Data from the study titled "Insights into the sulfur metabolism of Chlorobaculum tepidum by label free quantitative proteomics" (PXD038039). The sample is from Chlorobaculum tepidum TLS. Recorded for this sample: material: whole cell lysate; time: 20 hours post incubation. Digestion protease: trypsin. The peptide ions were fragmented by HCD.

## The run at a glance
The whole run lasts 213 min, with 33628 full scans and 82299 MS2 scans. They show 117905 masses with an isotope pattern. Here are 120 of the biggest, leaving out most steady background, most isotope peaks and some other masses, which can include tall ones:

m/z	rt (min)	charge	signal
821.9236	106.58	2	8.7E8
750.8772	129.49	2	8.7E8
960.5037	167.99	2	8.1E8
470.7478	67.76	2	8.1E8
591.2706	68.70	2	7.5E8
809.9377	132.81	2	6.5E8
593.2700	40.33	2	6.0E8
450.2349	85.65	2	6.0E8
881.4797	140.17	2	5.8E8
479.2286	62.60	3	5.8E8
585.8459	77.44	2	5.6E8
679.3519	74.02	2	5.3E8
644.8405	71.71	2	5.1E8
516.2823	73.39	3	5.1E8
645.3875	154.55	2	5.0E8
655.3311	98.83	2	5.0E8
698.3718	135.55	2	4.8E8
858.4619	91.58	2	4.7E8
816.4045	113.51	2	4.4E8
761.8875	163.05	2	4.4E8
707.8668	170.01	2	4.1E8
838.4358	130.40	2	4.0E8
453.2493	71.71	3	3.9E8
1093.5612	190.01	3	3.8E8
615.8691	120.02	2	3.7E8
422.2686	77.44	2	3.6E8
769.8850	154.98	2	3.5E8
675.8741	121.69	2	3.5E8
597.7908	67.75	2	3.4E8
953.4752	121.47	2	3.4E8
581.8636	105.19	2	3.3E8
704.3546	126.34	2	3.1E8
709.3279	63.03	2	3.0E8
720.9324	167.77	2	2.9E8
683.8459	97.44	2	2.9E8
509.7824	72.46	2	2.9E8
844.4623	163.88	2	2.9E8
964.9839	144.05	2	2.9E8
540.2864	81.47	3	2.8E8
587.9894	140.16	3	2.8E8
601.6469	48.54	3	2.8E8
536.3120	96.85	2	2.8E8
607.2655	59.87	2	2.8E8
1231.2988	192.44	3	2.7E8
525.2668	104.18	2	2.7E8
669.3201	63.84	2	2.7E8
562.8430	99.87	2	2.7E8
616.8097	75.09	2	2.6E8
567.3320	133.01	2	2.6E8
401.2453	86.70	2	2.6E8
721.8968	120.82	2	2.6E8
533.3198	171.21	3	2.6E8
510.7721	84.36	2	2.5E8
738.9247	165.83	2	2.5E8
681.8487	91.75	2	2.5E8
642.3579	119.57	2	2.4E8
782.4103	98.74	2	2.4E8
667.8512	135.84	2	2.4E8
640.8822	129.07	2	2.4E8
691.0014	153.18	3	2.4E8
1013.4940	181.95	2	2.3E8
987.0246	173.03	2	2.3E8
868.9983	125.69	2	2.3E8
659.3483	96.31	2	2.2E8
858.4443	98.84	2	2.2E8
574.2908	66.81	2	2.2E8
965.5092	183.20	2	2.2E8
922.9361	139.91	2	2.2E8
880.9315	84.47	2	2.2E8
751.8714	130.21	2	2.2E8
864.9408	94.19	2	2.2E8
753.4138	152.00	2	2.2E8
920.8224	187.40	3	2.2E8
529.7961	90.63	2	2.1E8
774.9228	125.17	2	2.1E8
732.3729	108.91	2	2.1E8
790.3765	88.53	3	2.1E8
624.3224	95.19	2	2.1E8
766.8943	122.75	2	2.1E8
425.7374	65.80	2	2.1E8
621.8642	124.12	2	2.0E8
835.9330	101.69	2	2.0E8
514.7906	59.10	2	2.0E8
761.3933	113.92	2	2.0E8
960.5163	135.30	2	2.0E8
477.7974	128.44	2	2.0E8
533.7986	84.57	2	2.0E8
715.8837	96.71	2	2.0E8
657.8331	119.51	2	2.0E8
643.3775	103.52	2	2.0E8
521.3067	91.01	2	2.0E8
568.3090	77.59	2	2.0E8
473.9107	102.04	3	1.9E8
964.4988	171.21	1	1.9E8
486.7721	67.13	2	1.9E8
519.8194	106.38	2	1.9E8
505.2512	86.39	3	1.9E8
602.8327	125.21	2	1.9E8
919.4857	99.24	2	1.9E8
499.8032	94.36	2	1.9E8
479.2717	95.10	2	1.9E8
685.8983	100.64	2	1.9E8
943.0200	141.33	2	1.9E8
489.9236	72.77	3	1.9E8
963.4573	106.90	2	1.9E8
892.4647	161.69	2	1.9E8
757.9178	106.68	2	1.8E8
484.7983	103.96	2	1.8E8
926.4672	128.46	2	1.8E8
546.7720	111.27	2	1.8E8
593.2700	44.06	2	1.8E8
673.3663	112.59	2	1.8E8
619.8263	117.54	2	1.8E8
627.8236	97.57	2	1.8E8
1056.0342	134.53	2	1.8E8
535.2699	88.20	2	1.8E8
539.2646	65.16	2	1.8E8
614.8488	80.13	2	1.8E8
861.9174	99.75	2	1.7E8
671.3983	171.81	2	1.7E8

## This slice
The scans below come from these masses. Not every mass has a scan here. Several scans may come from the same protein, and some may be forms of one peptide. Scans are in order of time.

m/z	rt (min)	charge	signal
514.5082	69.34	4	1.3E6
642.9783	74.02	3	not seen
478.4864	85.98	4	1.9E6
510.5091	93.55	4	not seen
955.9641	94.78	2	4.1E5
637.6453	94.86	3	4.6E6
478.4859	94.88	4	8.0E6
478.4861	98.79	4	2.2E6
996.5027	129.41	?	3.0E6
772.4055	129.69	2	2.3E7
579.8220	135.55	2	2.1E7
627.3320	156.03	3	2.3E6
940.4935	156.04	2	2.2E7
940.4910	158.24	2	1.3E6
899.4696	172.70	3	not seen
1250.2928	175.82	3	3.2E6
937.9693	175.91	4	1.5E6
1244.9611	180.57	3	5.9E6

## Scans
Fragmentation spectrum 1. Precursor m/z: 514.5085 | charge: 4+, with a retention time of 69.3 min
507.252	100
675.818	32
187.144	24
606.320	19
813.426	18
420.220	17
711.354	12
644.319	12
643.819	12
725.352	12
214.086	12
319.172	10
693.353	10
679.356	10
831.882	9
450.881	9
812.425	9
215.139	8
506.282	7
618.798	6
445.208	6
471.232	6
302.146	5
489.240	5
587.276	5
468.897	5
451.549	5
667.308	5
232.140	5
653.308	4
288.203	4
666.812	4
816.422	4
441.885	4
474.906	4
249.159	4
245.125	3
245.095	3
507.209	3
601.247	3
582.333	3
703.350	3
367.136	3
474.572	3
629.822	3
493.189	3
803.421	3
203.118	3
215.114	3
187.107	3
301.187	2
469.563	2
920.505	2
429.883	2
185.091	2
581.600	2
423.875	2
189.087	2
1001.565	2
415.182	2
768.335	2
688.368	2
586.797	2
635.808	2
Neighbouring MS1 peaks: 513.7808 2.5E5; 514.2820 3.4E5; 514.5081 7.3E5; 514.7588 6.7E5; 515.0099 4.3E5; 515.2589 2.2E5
Annotated peaks: 232.14 y2, 319.17 y3, 420.22 y4, 507.25 y5, 606.32 y6, 618.80 b10++, 675.82 b11++, 450.88 b11+++, 725.35 b12++, 215.11 y2-NH3, 302.15 y3-NH3, 489.24 y5-H2O, 245.13 y5-H2O++, 688.37 y7-NH3, 644.32 y12-H2O++, 920.51 b8-CH4SO, 666.81 b11-H2O++, 667.31 b11-NH3++, 187.11 int(VS), 187.14 int(TL-CO), 189.09 int(ST), 215.14 int(TL), 245.10 int(M(ox)P), 367.14 int(HDN), 601.25 int(PHHDN)
Call: KTLLM(ox)M(ox)PHHDNVVSTSGR
Conf.: highly likely, 90%
From: Large ribosomal subunit protein uL4 (rplD, Q8KAH3)

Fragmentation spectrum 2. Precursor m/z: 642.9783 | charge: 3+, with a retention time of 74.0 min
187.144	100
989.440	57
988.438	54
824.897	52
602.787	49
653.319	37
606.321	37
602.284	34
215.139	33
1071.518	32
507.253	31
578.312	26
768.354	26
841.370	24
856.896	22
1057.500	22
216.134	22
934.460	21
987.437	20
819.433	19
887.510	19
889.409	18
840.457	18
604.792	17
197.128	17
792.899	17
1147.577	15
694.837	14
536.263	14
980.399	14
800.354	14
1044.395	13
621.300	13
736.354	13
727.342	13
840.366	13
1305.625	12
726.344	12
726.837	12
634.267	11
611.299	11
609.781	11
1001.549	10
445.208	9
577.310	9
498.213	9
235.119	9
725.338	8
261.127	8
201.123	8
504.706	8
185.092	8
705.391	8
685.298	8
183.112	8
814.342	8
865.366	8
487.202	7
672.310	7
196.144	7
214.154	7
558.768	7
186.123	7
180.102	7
Annotated peaks: 507.25 y5, 606.32 y6, 705.39 y7, 819.43 y8, 934.46 y9, 1071.52 y10, 536.26 y10++, 604.79 y11++, 1305.63 y12, 653.32 y12++, 726.84 y13++, 800.35 y14++, 856.90 y15++, 215.14 b2, 694.84 y13-CH4SO++, 768.35 y14-CH4SO++, 824.90 y15-CH4SO++, 197.13 b2-H2O, 187.14 a2, 487.20 int(PHHD), 727.34 y13++ isotope
Call: TLLM(ox)M(ox)PHHDNVVSTSGR
Conf.: almost certain, 99%
From: Large ribosomal subunit protein uL4 (rplD, Q8KAH3)

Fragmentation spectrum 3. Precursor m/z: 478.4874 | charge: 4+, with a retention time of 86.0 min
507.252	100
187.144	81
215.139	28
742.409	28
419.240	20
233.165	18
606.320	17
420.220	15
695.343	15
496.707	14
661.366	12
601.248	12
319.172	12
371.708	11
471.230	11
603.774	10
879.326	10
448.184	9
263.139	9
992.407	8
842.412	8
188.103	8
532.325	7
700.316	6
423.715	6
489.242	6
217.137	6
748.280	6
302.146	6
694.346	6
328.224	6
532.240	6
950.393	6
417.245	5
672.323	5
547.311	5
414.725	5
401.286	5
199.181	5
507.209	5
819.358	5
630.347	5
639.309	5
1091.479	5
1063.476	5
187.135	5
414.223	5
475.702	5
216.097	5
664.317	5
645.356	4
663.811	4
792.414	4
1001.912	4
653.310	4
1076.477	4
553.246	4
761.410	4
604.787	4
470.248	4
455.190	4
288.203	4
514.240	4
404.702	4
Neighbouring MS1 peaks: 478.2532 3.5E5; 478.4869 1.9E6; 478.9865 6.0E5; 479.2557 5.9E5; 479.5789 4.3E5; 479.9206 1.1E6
Relative to scan 2, the neutral mass is about 15.99 Da lighter. Shared peaks include that scan's b2, y5, y6 and y11++.
Annotated peaks: 319.17 y3, 420.22 y4, 507.25 y5, 606.32 y6, 604.79 y11++, 215.14 b2, 328.22 b3, 489.24 b8++, 603.77 b10++, 653.31 b11++, 302.15 y3-NH3, 187.14 a2, 601.25 int(PHHDN), 700.32 int(PHHDNV)
Call: TLLMM(ox)PHHDNVVSTSGR
Conf.: about even, 55%
Competing matches: TLLM(ox)MPHHDNVVSTSGR (about even, 40%)
The site of the modification is ambiguous.
From: Large ribosomal subunit protein uL4 (rplD, Q8KAH3)

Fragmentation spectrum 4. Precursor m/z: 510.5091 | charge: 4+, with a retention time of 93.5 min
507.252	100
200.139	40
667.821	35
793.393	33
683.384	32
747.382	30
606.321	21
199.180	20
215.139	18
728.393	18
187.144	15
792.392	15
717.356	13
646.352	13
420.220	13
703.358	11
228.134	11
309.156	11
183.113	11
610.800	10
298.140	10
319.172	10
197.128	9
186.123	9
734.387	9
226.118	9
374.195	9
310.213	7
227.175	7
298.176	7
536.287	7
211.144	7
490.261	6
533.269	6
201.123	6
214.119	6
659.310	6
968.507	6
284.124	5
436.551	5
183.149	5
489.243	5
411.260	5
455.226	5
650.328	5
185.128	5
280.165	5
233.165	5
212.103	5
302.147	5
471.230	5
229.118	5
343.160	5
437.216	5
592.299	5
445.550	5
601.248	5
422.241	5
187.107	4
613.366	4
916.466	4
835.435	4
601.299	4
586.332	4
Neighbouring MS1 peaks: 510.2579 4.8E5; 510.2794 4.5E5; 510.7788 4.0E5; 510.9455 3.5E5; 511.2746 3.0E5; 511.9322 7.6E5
Compared with scan 1, this peptide measures about 16.00 Da lighter. Recurring here: that scan's y3, y4, y5 and y6. Shifted by that mass, divided by the ion's charge: scan 1's b10++ to 610.80, b11++ to 667.82, b11+++ to 445.55, b12++ to 717.36.
Annotated peaks: 319.17 y3, 420.22 y4, 507.25 y5, 606.32 y6, 734.39 b6, 968.51 b8, 610.80 b10++, 667.82 b11++, 445.55 b11+++, 717.36 b12++, 302.15 y3-NH3, 489.24 y5-H2O, 586.33 b5-NH3, 659.31 b11-NH3++, 601.25 int(PHHDN)
Call: KTLLM(ox)MPHHDNVVSTSGR
Conf.: about even, 55%
Competing matches: KTLLMM(ox)PHHDNVVSTSGR (less likely, 30%)
The site of the modification is ambiguous.
From: Large ribosomal subunit protein uL4 (rplD, Q8KAH3)

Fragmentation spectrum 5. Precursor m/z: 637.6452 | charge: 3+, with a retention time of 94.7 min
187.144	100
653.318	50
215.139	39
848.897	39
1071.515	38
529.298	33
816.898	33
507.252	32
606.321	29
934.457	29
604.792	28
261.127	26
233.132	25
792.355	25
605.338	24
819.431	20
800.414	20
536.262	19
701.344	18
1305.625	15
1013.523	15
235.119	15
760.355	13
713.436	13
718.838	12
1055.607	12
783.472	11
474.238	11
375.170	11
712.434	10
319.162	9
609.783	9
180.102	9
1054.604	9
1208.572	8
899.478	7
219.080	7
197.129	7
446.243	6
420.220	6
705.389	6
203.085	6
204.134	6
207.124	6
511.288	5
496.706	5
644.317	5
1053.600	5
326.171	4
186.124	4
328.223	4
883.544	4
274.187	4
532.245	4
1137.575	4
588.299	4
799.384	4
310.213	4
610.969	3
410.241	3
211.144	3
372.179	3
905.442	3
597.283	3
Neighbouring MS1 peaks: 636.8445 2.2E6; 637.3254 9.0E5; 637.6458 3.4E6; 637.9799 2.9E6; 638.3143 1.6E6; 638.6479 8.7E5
Against scan 2, this peptide measures about 16.00 Da lighter. Shared peaks include that scan's y5, y6, y7, y8, y9, y10, y10++ and y11++. Shifted by that mass, divided by the ion's charge: scan 2's y13++ to 718.84, y14++ to 792.36, y15++ to 848.90.
Annotated peaks: 420.22 y4, 507.25 y5, 606.32 y6, 705.39 y7, 819.43 y8, 934.46 y9, 1071.52 y10, 536.26 y10++, 1208.57 y11, 604.79 y11++, 718.84 y13++, 792.36 y14++, 848.90 y15++, 905.44 y16++, 215.14 b2, 328.22 b3, 644.32 y12-H2O++, 760.36 y14-CH4SO++, 816.90 y15-CH4SO++, 197.13 b2-H2O, 310.21 b3-H2O, 187.14 a2, 207.12 int(PH-CO), 235.12 int(PH), 372.18 int(PHH)
Call: TLLM(ox)MPHHDNVVSTSGR
Conf.: highly likely, 95%
From: Large ribosomal subunit protein uL4 (rplD, Q8KAH3)
Likely also present: M(ox)LNVVGDPIDGK, 2+, precursor 637.33. Ions: 204.13 y2, 261.13 b2, 319.16 y3, 375.17 b3, 474.24 b4, 529.30 y5, 701.34 y7, 800.41 y8, 899.48 y9, 1013.52 y10

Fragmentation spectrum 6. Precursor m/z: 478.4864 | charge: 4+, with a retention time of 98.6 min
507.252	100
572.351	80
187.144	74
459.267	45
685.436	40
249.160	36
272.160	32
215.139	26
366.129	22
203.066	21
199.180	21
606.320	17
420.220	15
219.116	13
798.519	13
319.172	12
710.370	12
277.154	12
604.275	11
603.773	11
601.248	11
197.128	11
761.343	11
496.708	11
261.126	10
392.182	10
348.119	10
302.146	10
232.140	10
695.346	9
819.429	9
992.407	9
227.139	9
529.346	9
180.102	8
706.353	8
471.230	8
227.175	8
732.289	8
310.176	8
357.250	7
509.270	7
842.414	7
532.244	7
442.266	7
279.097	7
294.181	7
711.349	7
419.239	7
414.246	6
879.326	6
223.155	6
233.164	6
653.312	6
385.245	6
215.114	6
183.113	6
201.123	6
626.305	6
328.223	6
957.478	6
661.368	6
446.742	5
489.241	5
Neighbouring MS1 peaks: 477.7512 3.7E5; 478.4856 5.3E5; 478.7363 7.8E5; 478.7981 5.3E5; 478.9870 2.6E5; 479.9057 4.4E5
Same neutral mass as scan 5, at another charge, but 4 min later. A modification may sit on another residue here, which would move the fragments between the two sites. The peaks in common include that scan's b2, b3, y4, y5, y6 and y8.
Annotated peaks: 232.14 y2, 319.17 y3, 420.22 y4, 507.25 y5, 606.32 y6, 819.43 y8, 215.14 b2, 328.22 b3, 459.27 b4, 489.24 b8++, 603.77 b10++, 653.31 b11++, 215.11 y2-NH3, 302.15 y3-NH3, 197.13 b2-H2O, 187.14 a2, 601.25 int(PHHDN), 604.28 b10++ isotope
Call: TLLMM(ox)PHHDNVVSTSGR
Conf.: more likely than not, 70%
Competing matches: TLLM(ox)MPHHDNVVSTSGR (less likely, 25%)
The site of the modification is ambiguous.
From: Large ribosomal subunit protein uL4 (rplD, Q8KAH3)
Likely also present: SALILGQVR, 2+, precursor 478.80. Ions: 272.16 b3, 385.25 b4, 572.35 y5, 685.44 y6, 798.52 y7

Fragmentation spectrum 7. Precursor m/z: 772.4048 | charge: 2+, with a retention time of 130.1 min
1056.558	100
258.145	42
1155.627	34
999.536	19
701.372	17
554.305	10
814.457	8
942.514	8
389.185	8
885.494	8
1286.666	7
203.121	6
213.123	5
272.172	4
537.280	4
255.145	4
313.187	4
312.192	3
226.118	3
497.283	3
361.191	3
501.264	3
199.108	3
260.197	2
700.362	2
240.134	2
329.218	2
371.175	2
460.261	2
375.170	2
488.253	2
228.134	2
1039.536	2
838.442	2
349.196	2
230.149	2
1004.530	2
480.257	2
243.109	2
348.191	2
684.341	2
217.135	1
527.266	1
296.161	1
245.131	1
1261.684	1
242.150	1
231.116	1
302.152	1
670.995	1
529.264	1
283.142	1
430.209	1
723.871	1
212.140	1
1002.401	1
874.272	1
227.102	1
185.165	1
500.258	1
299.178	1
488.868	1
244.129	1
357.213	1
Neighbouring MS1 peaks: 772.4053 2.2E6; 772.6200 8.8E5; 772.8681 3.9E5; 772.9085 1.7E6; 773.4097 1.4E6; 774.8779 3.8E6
Annotated peaks: 272.17 y2, 497.28 y4, 554.31 y5, 701.37 y6, 814.46 y7, 885.49 y8, 942.51 y9, 999.54 y10, 1056.56 y11, 1155.63 y12, 1286.67 y13, 258.15 b3, 389.19 b4, 488.25 b5, 255.15 y2-NH3, 480.26 y4-NH3, 537.28 y5-NH3, 684.34 y6-NH3, 1039.54 y11-NH3, 240.13 b3-H2O, 371.18 b4-H2O, 527.27 b6-H2O, 230.15 a3, 361.19 a4, 460.26 a5, 203.12 int(MV-CO), 217.14 int(LM-CO), 226.12 int(PQ), 231.12 int(MV), 242.15 int(GAI), 243.11 int(GGGA), 245.13 int(LM), 283.14 int(GPQ), 302.15 int(GLM), 430.21 int(FGPQ)
Call: SGLMVGGGAIFGPQPR
Conf.: almost certain, 99%
From: Large ribosomal subunit protein uL4 (rplD, Q8KAH3)

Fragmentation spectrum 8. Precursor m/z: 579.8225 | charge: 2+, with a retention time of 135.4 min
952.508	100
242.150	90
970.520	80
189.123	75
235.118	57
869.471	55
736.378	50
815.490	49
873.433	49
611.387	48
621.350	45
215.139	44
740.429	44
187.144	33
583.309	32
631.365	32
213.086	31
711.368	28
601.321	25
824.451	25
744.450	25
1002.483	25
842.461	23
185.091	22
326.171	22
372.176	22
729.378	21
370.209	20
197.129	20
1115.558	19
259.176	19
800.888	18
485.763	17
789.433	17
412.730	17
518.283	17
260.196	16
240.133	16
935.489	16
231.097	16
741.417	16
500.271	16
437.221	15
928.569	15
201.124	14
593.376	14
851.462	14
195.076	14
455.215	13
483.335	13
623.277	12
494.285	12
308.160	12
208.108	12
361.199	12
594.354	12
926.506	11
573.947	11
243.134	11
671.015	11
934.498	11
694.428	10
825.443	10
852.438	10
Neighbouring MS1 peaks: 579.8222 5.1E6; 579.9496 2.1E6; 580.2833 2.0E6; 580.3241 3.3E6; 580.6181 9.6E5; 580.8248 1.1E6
Annotated peaks: 189.12 y2, 789.43 y7, 242.15 b3, 370.21 b4, 611.39 b6, 740.43 b7, 869.47 b8, 970.52 b9, 485.76 b9++, 593.38 b6-H2O, 594.35 b6-NH3, 851.46 b8-H2O, 852.44 b8-NH3, 952.51 b9-H2O, 372.18 int(IEE), 500.27 int(KIEE)
Call: GALQKIEETLG
Conf.: almost certain, 99%
From: Large ribosomal subunit protein uL4 (rplD, Q8KAH3)
Likely also present: HPSATELEHDFLWR, 3+, precursor 579.95. Ions: 235.12 b2, 361.20 y2, 621.35 y4, 623.28 b6, 736.38 y5, 873.43 y6, 1002.48 y7, 1115.56 y8

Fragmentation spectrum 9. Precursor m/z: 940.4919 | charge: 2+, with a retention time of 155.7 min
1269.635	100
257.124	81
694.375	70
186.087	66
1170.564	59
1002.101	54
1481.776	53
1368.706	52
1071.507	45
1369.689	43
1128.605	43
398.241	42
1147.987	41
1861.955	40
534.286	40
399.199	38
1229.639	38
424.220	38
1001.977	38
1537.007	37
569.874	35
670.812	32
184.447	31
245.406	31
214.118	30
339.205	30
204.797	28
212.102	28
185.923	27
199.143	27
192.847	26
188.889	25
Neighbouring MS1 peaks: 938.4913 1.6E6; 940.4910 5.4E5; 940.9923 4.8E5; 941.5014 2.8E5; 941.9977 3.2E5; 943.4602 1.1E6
Annotated peaks: 694.38 y6, 1071.51 y9, 1170.56 y10, 1269.64 y11, 1368.71 y12, 1481.78 y13, 214.12 b3, 399.20 b5, 257.12 int(AGQ), 398.24 int(GQIV)
Call: AAAGQIVVVDDFSFEAIK
Conf.: highly likely, 90%
From: Large ribosomal subunit protein uL4 (rplD, Q8KAH3)

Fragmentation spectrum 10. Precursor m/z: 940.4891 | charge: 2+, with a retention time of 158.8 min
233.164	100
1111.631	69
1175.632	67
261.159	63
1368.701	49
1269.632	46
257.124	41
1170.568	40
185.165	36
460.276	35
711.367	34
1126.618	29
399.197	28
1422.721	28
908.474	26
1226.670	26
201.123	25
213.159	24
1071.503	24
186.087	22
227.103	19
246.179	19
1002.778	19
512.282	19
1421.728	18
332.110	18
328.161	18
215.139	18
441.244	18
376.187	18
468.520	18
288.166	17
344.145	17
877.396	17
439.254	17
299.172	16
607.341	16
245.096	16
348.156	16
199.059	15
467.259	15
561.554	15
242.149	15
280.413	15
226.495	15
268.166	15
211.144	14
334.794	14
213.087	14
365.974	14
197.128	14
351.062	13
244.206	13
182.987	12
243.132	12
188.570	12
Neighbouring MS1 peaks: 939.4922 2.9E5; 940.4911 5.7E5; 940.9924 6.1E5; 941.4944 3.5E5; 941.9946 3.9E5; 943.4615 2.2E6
Same precursor as scan 9, but 3 min later. The peaks in common include that scan's b5, y9, y10, y11 and y12.
Annotated peaks: 460.28 y4, 607.34 y5, 1071.50 y9, 1170.57 y10, 1269.63 y11, 1368.70 y12, 399.20 b5, 512.28 b6
Call: AAAGQIVVVDDFSFEAIK
Conf.: highly likely, 90%
From: Large ribosomal subunit protein uL4 (rplD, Q8KAH3)

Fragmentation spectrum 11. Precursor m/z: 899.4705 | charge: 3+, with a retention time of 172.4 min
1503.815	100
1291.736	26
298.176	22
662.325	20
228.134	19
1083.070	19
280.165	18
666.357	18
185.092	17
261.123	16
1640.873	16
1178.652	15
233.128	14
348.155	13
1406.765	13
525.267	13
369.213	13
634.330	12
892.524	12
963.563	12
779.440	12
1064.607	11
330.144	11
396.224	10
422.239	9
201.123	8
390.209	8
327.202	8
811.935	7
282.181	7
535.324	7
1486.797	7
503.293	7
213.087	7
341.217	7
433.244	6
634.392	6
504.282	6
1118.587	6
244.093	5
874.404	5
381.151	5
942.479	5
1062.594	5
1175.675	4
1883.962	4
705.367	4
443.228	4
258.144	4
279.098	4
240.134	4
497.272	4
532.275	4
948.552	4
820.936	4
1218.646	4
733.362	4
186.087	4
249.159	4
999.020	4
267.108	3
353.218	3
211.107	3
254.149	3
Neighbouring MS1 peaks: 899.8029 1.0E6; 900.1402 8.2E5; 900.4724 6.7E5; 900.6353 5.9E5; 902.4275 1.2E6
Annotated peaks: 422.24 y3, 535.32 y4, 634.39 y5, 948.55 y8, 1062.59 y9, 1175.68 y10, 228.13 b2, 327.20 b3, 942.48 b9, 258.14 y2-NH3, 211.11 b2-NH3
Call: LNVMVADQASTYDILNSQVVLFQK
Conf.: highly likely, 90%
From: Large ribosomal subunit protein uL4 (rplD, Q8KAH3)

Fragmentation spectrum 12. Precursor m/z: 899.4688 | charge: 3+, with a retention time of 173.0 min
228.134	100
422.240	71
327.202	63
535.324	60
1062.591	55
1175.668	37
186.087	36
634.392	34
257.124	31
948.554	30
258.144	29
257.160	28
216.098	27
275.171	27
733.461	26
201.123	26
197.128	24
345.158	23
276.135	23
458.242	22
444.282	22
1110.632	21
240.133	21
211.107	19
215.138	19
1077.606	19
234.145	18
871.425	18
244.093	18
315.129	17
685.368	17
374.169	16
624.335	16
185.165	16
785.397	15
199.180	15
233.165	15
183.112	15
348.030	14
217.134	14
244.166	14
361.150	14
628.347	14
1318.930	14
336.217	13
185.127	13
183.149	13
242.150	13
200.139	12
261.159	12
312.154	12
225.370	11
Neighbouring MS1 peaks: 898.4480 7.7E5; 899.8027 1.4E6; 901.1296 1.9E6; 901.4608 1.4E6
The same precursor as scan 11. Shared peaks include scan 11's b2, b3, y3, y4, y5, y8, y9 and y10.
Annotated peaks: 275.17 y2, 422.24 y3, 535.32 y4, 634.39 y5, 733.46 y6, 948.55 y8, 1062.59 y9, 1175.67 y10, 228.13 b2, 327.20 b3, 458.24 b4, 628.35 b6, 871.43 b8, 257.16 y2-H2O, 258.14 y2-NH3, 211.11 b2-NH3, 200.14 a2, 216.10 int(SQ), 233.17 int(LF-CO), 244.09 int(DQ), 261.16 int(LF), 276.14 int(FQ), 315.13 int(ADQ), 345.16 int(NVM)
Call: LNVMVADQASTYDILNSQVVLFQK
Conf.: almost certain, 99%
From: Large ribosomal subunit protein uL4 (rplD, Q8KAH3)

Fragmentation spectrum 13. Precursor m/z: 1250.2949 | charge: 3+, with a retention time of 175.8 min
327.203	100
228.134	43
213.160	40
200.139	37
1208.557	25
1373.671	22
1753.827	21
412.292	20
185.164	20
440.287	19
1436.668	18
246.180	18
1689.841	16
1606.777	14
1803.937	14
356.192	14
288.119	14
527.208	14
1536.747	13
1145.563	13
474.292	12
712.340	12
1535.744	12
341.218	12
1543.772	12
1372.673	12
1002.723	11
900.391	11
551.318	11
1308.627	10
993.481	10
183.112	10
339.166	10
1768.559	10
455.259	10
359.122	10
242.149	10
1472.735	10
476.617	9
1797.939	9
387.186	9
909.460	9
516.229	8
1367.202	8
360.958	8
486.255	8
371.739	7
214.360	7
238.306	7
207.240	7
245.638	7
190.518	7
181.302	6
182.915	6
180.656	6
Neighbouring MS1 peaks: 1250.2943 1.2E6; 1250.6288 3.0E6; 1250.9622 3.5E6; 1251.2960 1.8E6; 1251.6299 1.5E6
Annotated peaks: 246.18 y2, 474.29 y4, 1208.56 y10, 1436.67 y12, 1535.74 y13, 1606.78 y14, 1753.83 y15, 213.16 b2, 327.20 b3, 440.29 b4, 1372.67 y12-CH4SO, 1689.84 y15-CH4SO, 551.32 b5-NH3, 909.46 b9-NH3, 185.16 a2, 412.29 a4, 288.12 int(ETG), 341.22 int(LNI), 356.19 int(NIQ), 359.12 int(NDE), 387.19 int(TGEV), 1536.75 y13 isotope
Call: VLNIQGAETGEVVTLNDEIFAVEVSEHAM(ox)YLDVK
Conf.: highly likely, 90%
From: Large ribosomal subunit protein uL4 (rplD, Q8KAH3)

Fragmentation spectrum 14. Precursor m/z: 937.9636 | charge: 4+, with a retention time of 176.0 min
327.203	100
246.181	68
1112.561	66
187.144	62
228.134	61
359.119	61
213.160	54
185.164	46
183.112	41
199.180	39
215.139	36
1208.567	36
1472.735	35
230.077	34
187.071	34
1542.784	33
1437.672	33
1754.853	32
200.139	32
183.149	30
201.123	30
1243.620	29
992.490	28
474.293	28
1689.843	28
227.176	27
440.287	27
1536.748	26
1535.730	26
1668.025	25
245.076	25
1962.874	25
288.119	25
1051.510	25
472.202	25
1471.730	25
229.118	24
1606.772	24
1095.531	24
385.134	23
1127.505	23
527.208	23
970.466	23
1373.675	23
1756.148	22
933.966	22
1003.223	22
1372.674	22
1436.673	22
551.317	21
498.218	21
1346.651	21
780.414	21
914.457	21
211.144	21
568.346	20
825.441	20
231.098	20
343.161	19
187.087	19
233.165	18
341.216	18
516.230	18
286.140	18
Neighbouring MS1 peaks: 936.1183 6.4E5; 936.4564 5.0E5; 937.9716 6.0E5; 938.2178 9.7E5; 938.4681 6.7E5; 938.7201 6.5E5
The same neutral mass as scan 13, at another charge and at about the same time. Recurring here: scan 13's b3, b4, y2, y4, y10, y12, y13 and y14.
Annotated peaks: 246.18 y2, 474.29 y4, 992.49 y8, 1208.57 y10, 1436.67 y12, 1535.73 y13, 1606.77 y14, 933.97 y16++, 213.16 b2, 327.20 b3, 440.29 b4, 568.35 b5, 825.44 b8, 1112.56 b11, 1372.67 y12-CH4SO, 1542.78 y14-CH4SO, 1689.84 y15-CH4SO, 551.32 b5-NH3, 1095.53 b11-NH3, 185.16 a2, 286.14 int(GEV), 288.12 int(ETG), 341.22 int(LNI), 343.16 int(LND), 359.12 int(NDE), 472.20 int(LNDE), 1373.68 y12-CH4SO isotope, 1437.67 y12 isotope
Call: VLNIQGAETGEVVTLNDEIFAVEVSEHAM(ox)YLDVK
Conf.: highly likely, 90%
From: Large ribosomal subunit protein uL4 (rplD, Q8KAH3)

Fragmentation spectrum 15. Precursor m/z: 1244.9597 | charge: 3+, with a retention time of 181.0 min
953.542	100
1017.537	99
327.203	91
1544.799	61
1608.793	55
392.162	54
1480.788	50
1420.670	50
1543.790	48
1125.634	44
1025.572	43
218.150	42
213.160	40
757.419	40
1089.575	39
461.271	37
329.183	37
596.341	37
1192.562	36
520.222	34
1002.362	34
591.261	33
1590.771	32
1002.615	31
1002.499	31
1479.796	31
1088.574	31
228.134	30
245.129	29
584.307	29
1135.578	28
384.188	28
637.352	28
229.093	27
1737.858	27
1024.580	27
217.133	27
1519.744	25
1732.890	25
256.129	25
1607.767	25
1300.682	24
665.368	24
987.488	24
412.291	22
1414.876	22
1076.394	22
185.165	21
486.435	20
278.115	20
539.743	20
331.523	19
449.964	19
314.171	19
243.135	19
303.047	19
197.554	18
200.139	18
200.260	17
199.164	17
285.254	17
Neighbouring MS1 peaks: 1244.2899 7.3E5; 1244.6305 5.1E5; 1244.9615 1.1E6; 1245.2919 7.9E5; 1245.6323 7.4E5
Compared with scan 14, this peptide measures about 15.97 Da lighter. The peaks in common include that scan's b2 and b3. Moved by the same mass: that scan's y13 to 1519.74, y14 to 1590.77.
Annotated peaks: 637.35 y5, 1192.56 y10, 1420.67 y12, 1519.74 y13, 1590.77 y14, 1737.86 y15, 213.16 b2, 327.20 b3, 185.17 a2
Call: VLNIQGAETGEVVTLNDEIFAVEVSEHAMYLDVK
Conf.: about even, 60%
From: Large ribosomal subunit protein uL4 (rplD, Q8KAH3), if the peptide is right
Likely also present: IASGLSPASQLVYNNFIEAFPFM(ox)QAPVNM(ox)VSGVAK, 3+, precursor 1243.96. Ions: 218.15 y2, 329.18 b4, 461.27 y5, 1017.54 y10, 1088.57 y11

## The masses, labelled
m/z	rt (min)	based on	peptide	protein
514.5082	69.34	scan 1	KTLLM(ox)M(ox)PHHDNVVSTSGR	rplD
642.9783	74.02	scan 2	TLLM(ox)M(ox)PHHDNVVSTSGR	rplD
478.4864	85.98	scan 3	TLLMM(ox)PHHDNVVSTSGR (site uncertain)	rplD
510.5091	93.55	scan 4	KTLLM(ox)MPHHDNVVSTSGR (site uncertain)	rplD
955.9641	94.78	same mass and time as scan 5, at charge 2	TLLM(ox)MPHHDNVVSTSGR	rplD
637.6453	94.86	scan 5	TLLM(ox)MPHHDNVVSTSGR	rplD
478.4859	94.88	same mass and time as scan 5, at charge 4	TLLM(ox)MPHHDNVVSTSGR	rplD
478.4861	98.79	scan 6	TLLMM(ox)PHHDNVVSTSGR (site uncertain)	rplD
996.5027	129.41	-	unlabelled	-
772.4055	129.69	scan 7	SGLMVGGGAIFGPQPR	rplD
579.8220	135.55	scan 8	GALQKIEETLG	rplD
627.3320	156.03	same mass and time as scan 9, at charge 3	AAAGQIVVVDDFSFEAIK	rplD
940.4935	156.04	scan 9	AAAGQIVVVDDFSFEAIK	rplD
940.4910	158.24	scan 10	AAAGQIVVVDDFSFEAIK	rplD
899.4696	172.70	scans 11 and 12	LNVMVADQASTYDILNSQVVLFQK	rplD
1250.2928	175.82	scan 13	VLNIQGAETGEVVTLNDEIFAVEVSEHAM(ox)YLDVK	rplD
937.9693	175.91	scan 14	VLNIQGAETGEVVTLNDEIFAVEVSEHAM(ox)YLDVK	rplD
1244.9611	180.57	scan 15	VLNIQGAETGEVVTLNDEIFAVEVSEHAMYLDVK (uncertain)	rplD, if the peptide is right

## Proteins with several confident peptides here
- Scans 1, 2, 3, 4, 5, 6, 7, 8, 9, 10, 11, 12, 13 and 14: 7 peptides of Large ribosomal subunit protein uL4 (rplD, Q8KAH3). These scans cover residues 5-38, 80-95, 118-135, 152-169 and 174-208 of its 208 residues. Scan 15 may belong here too.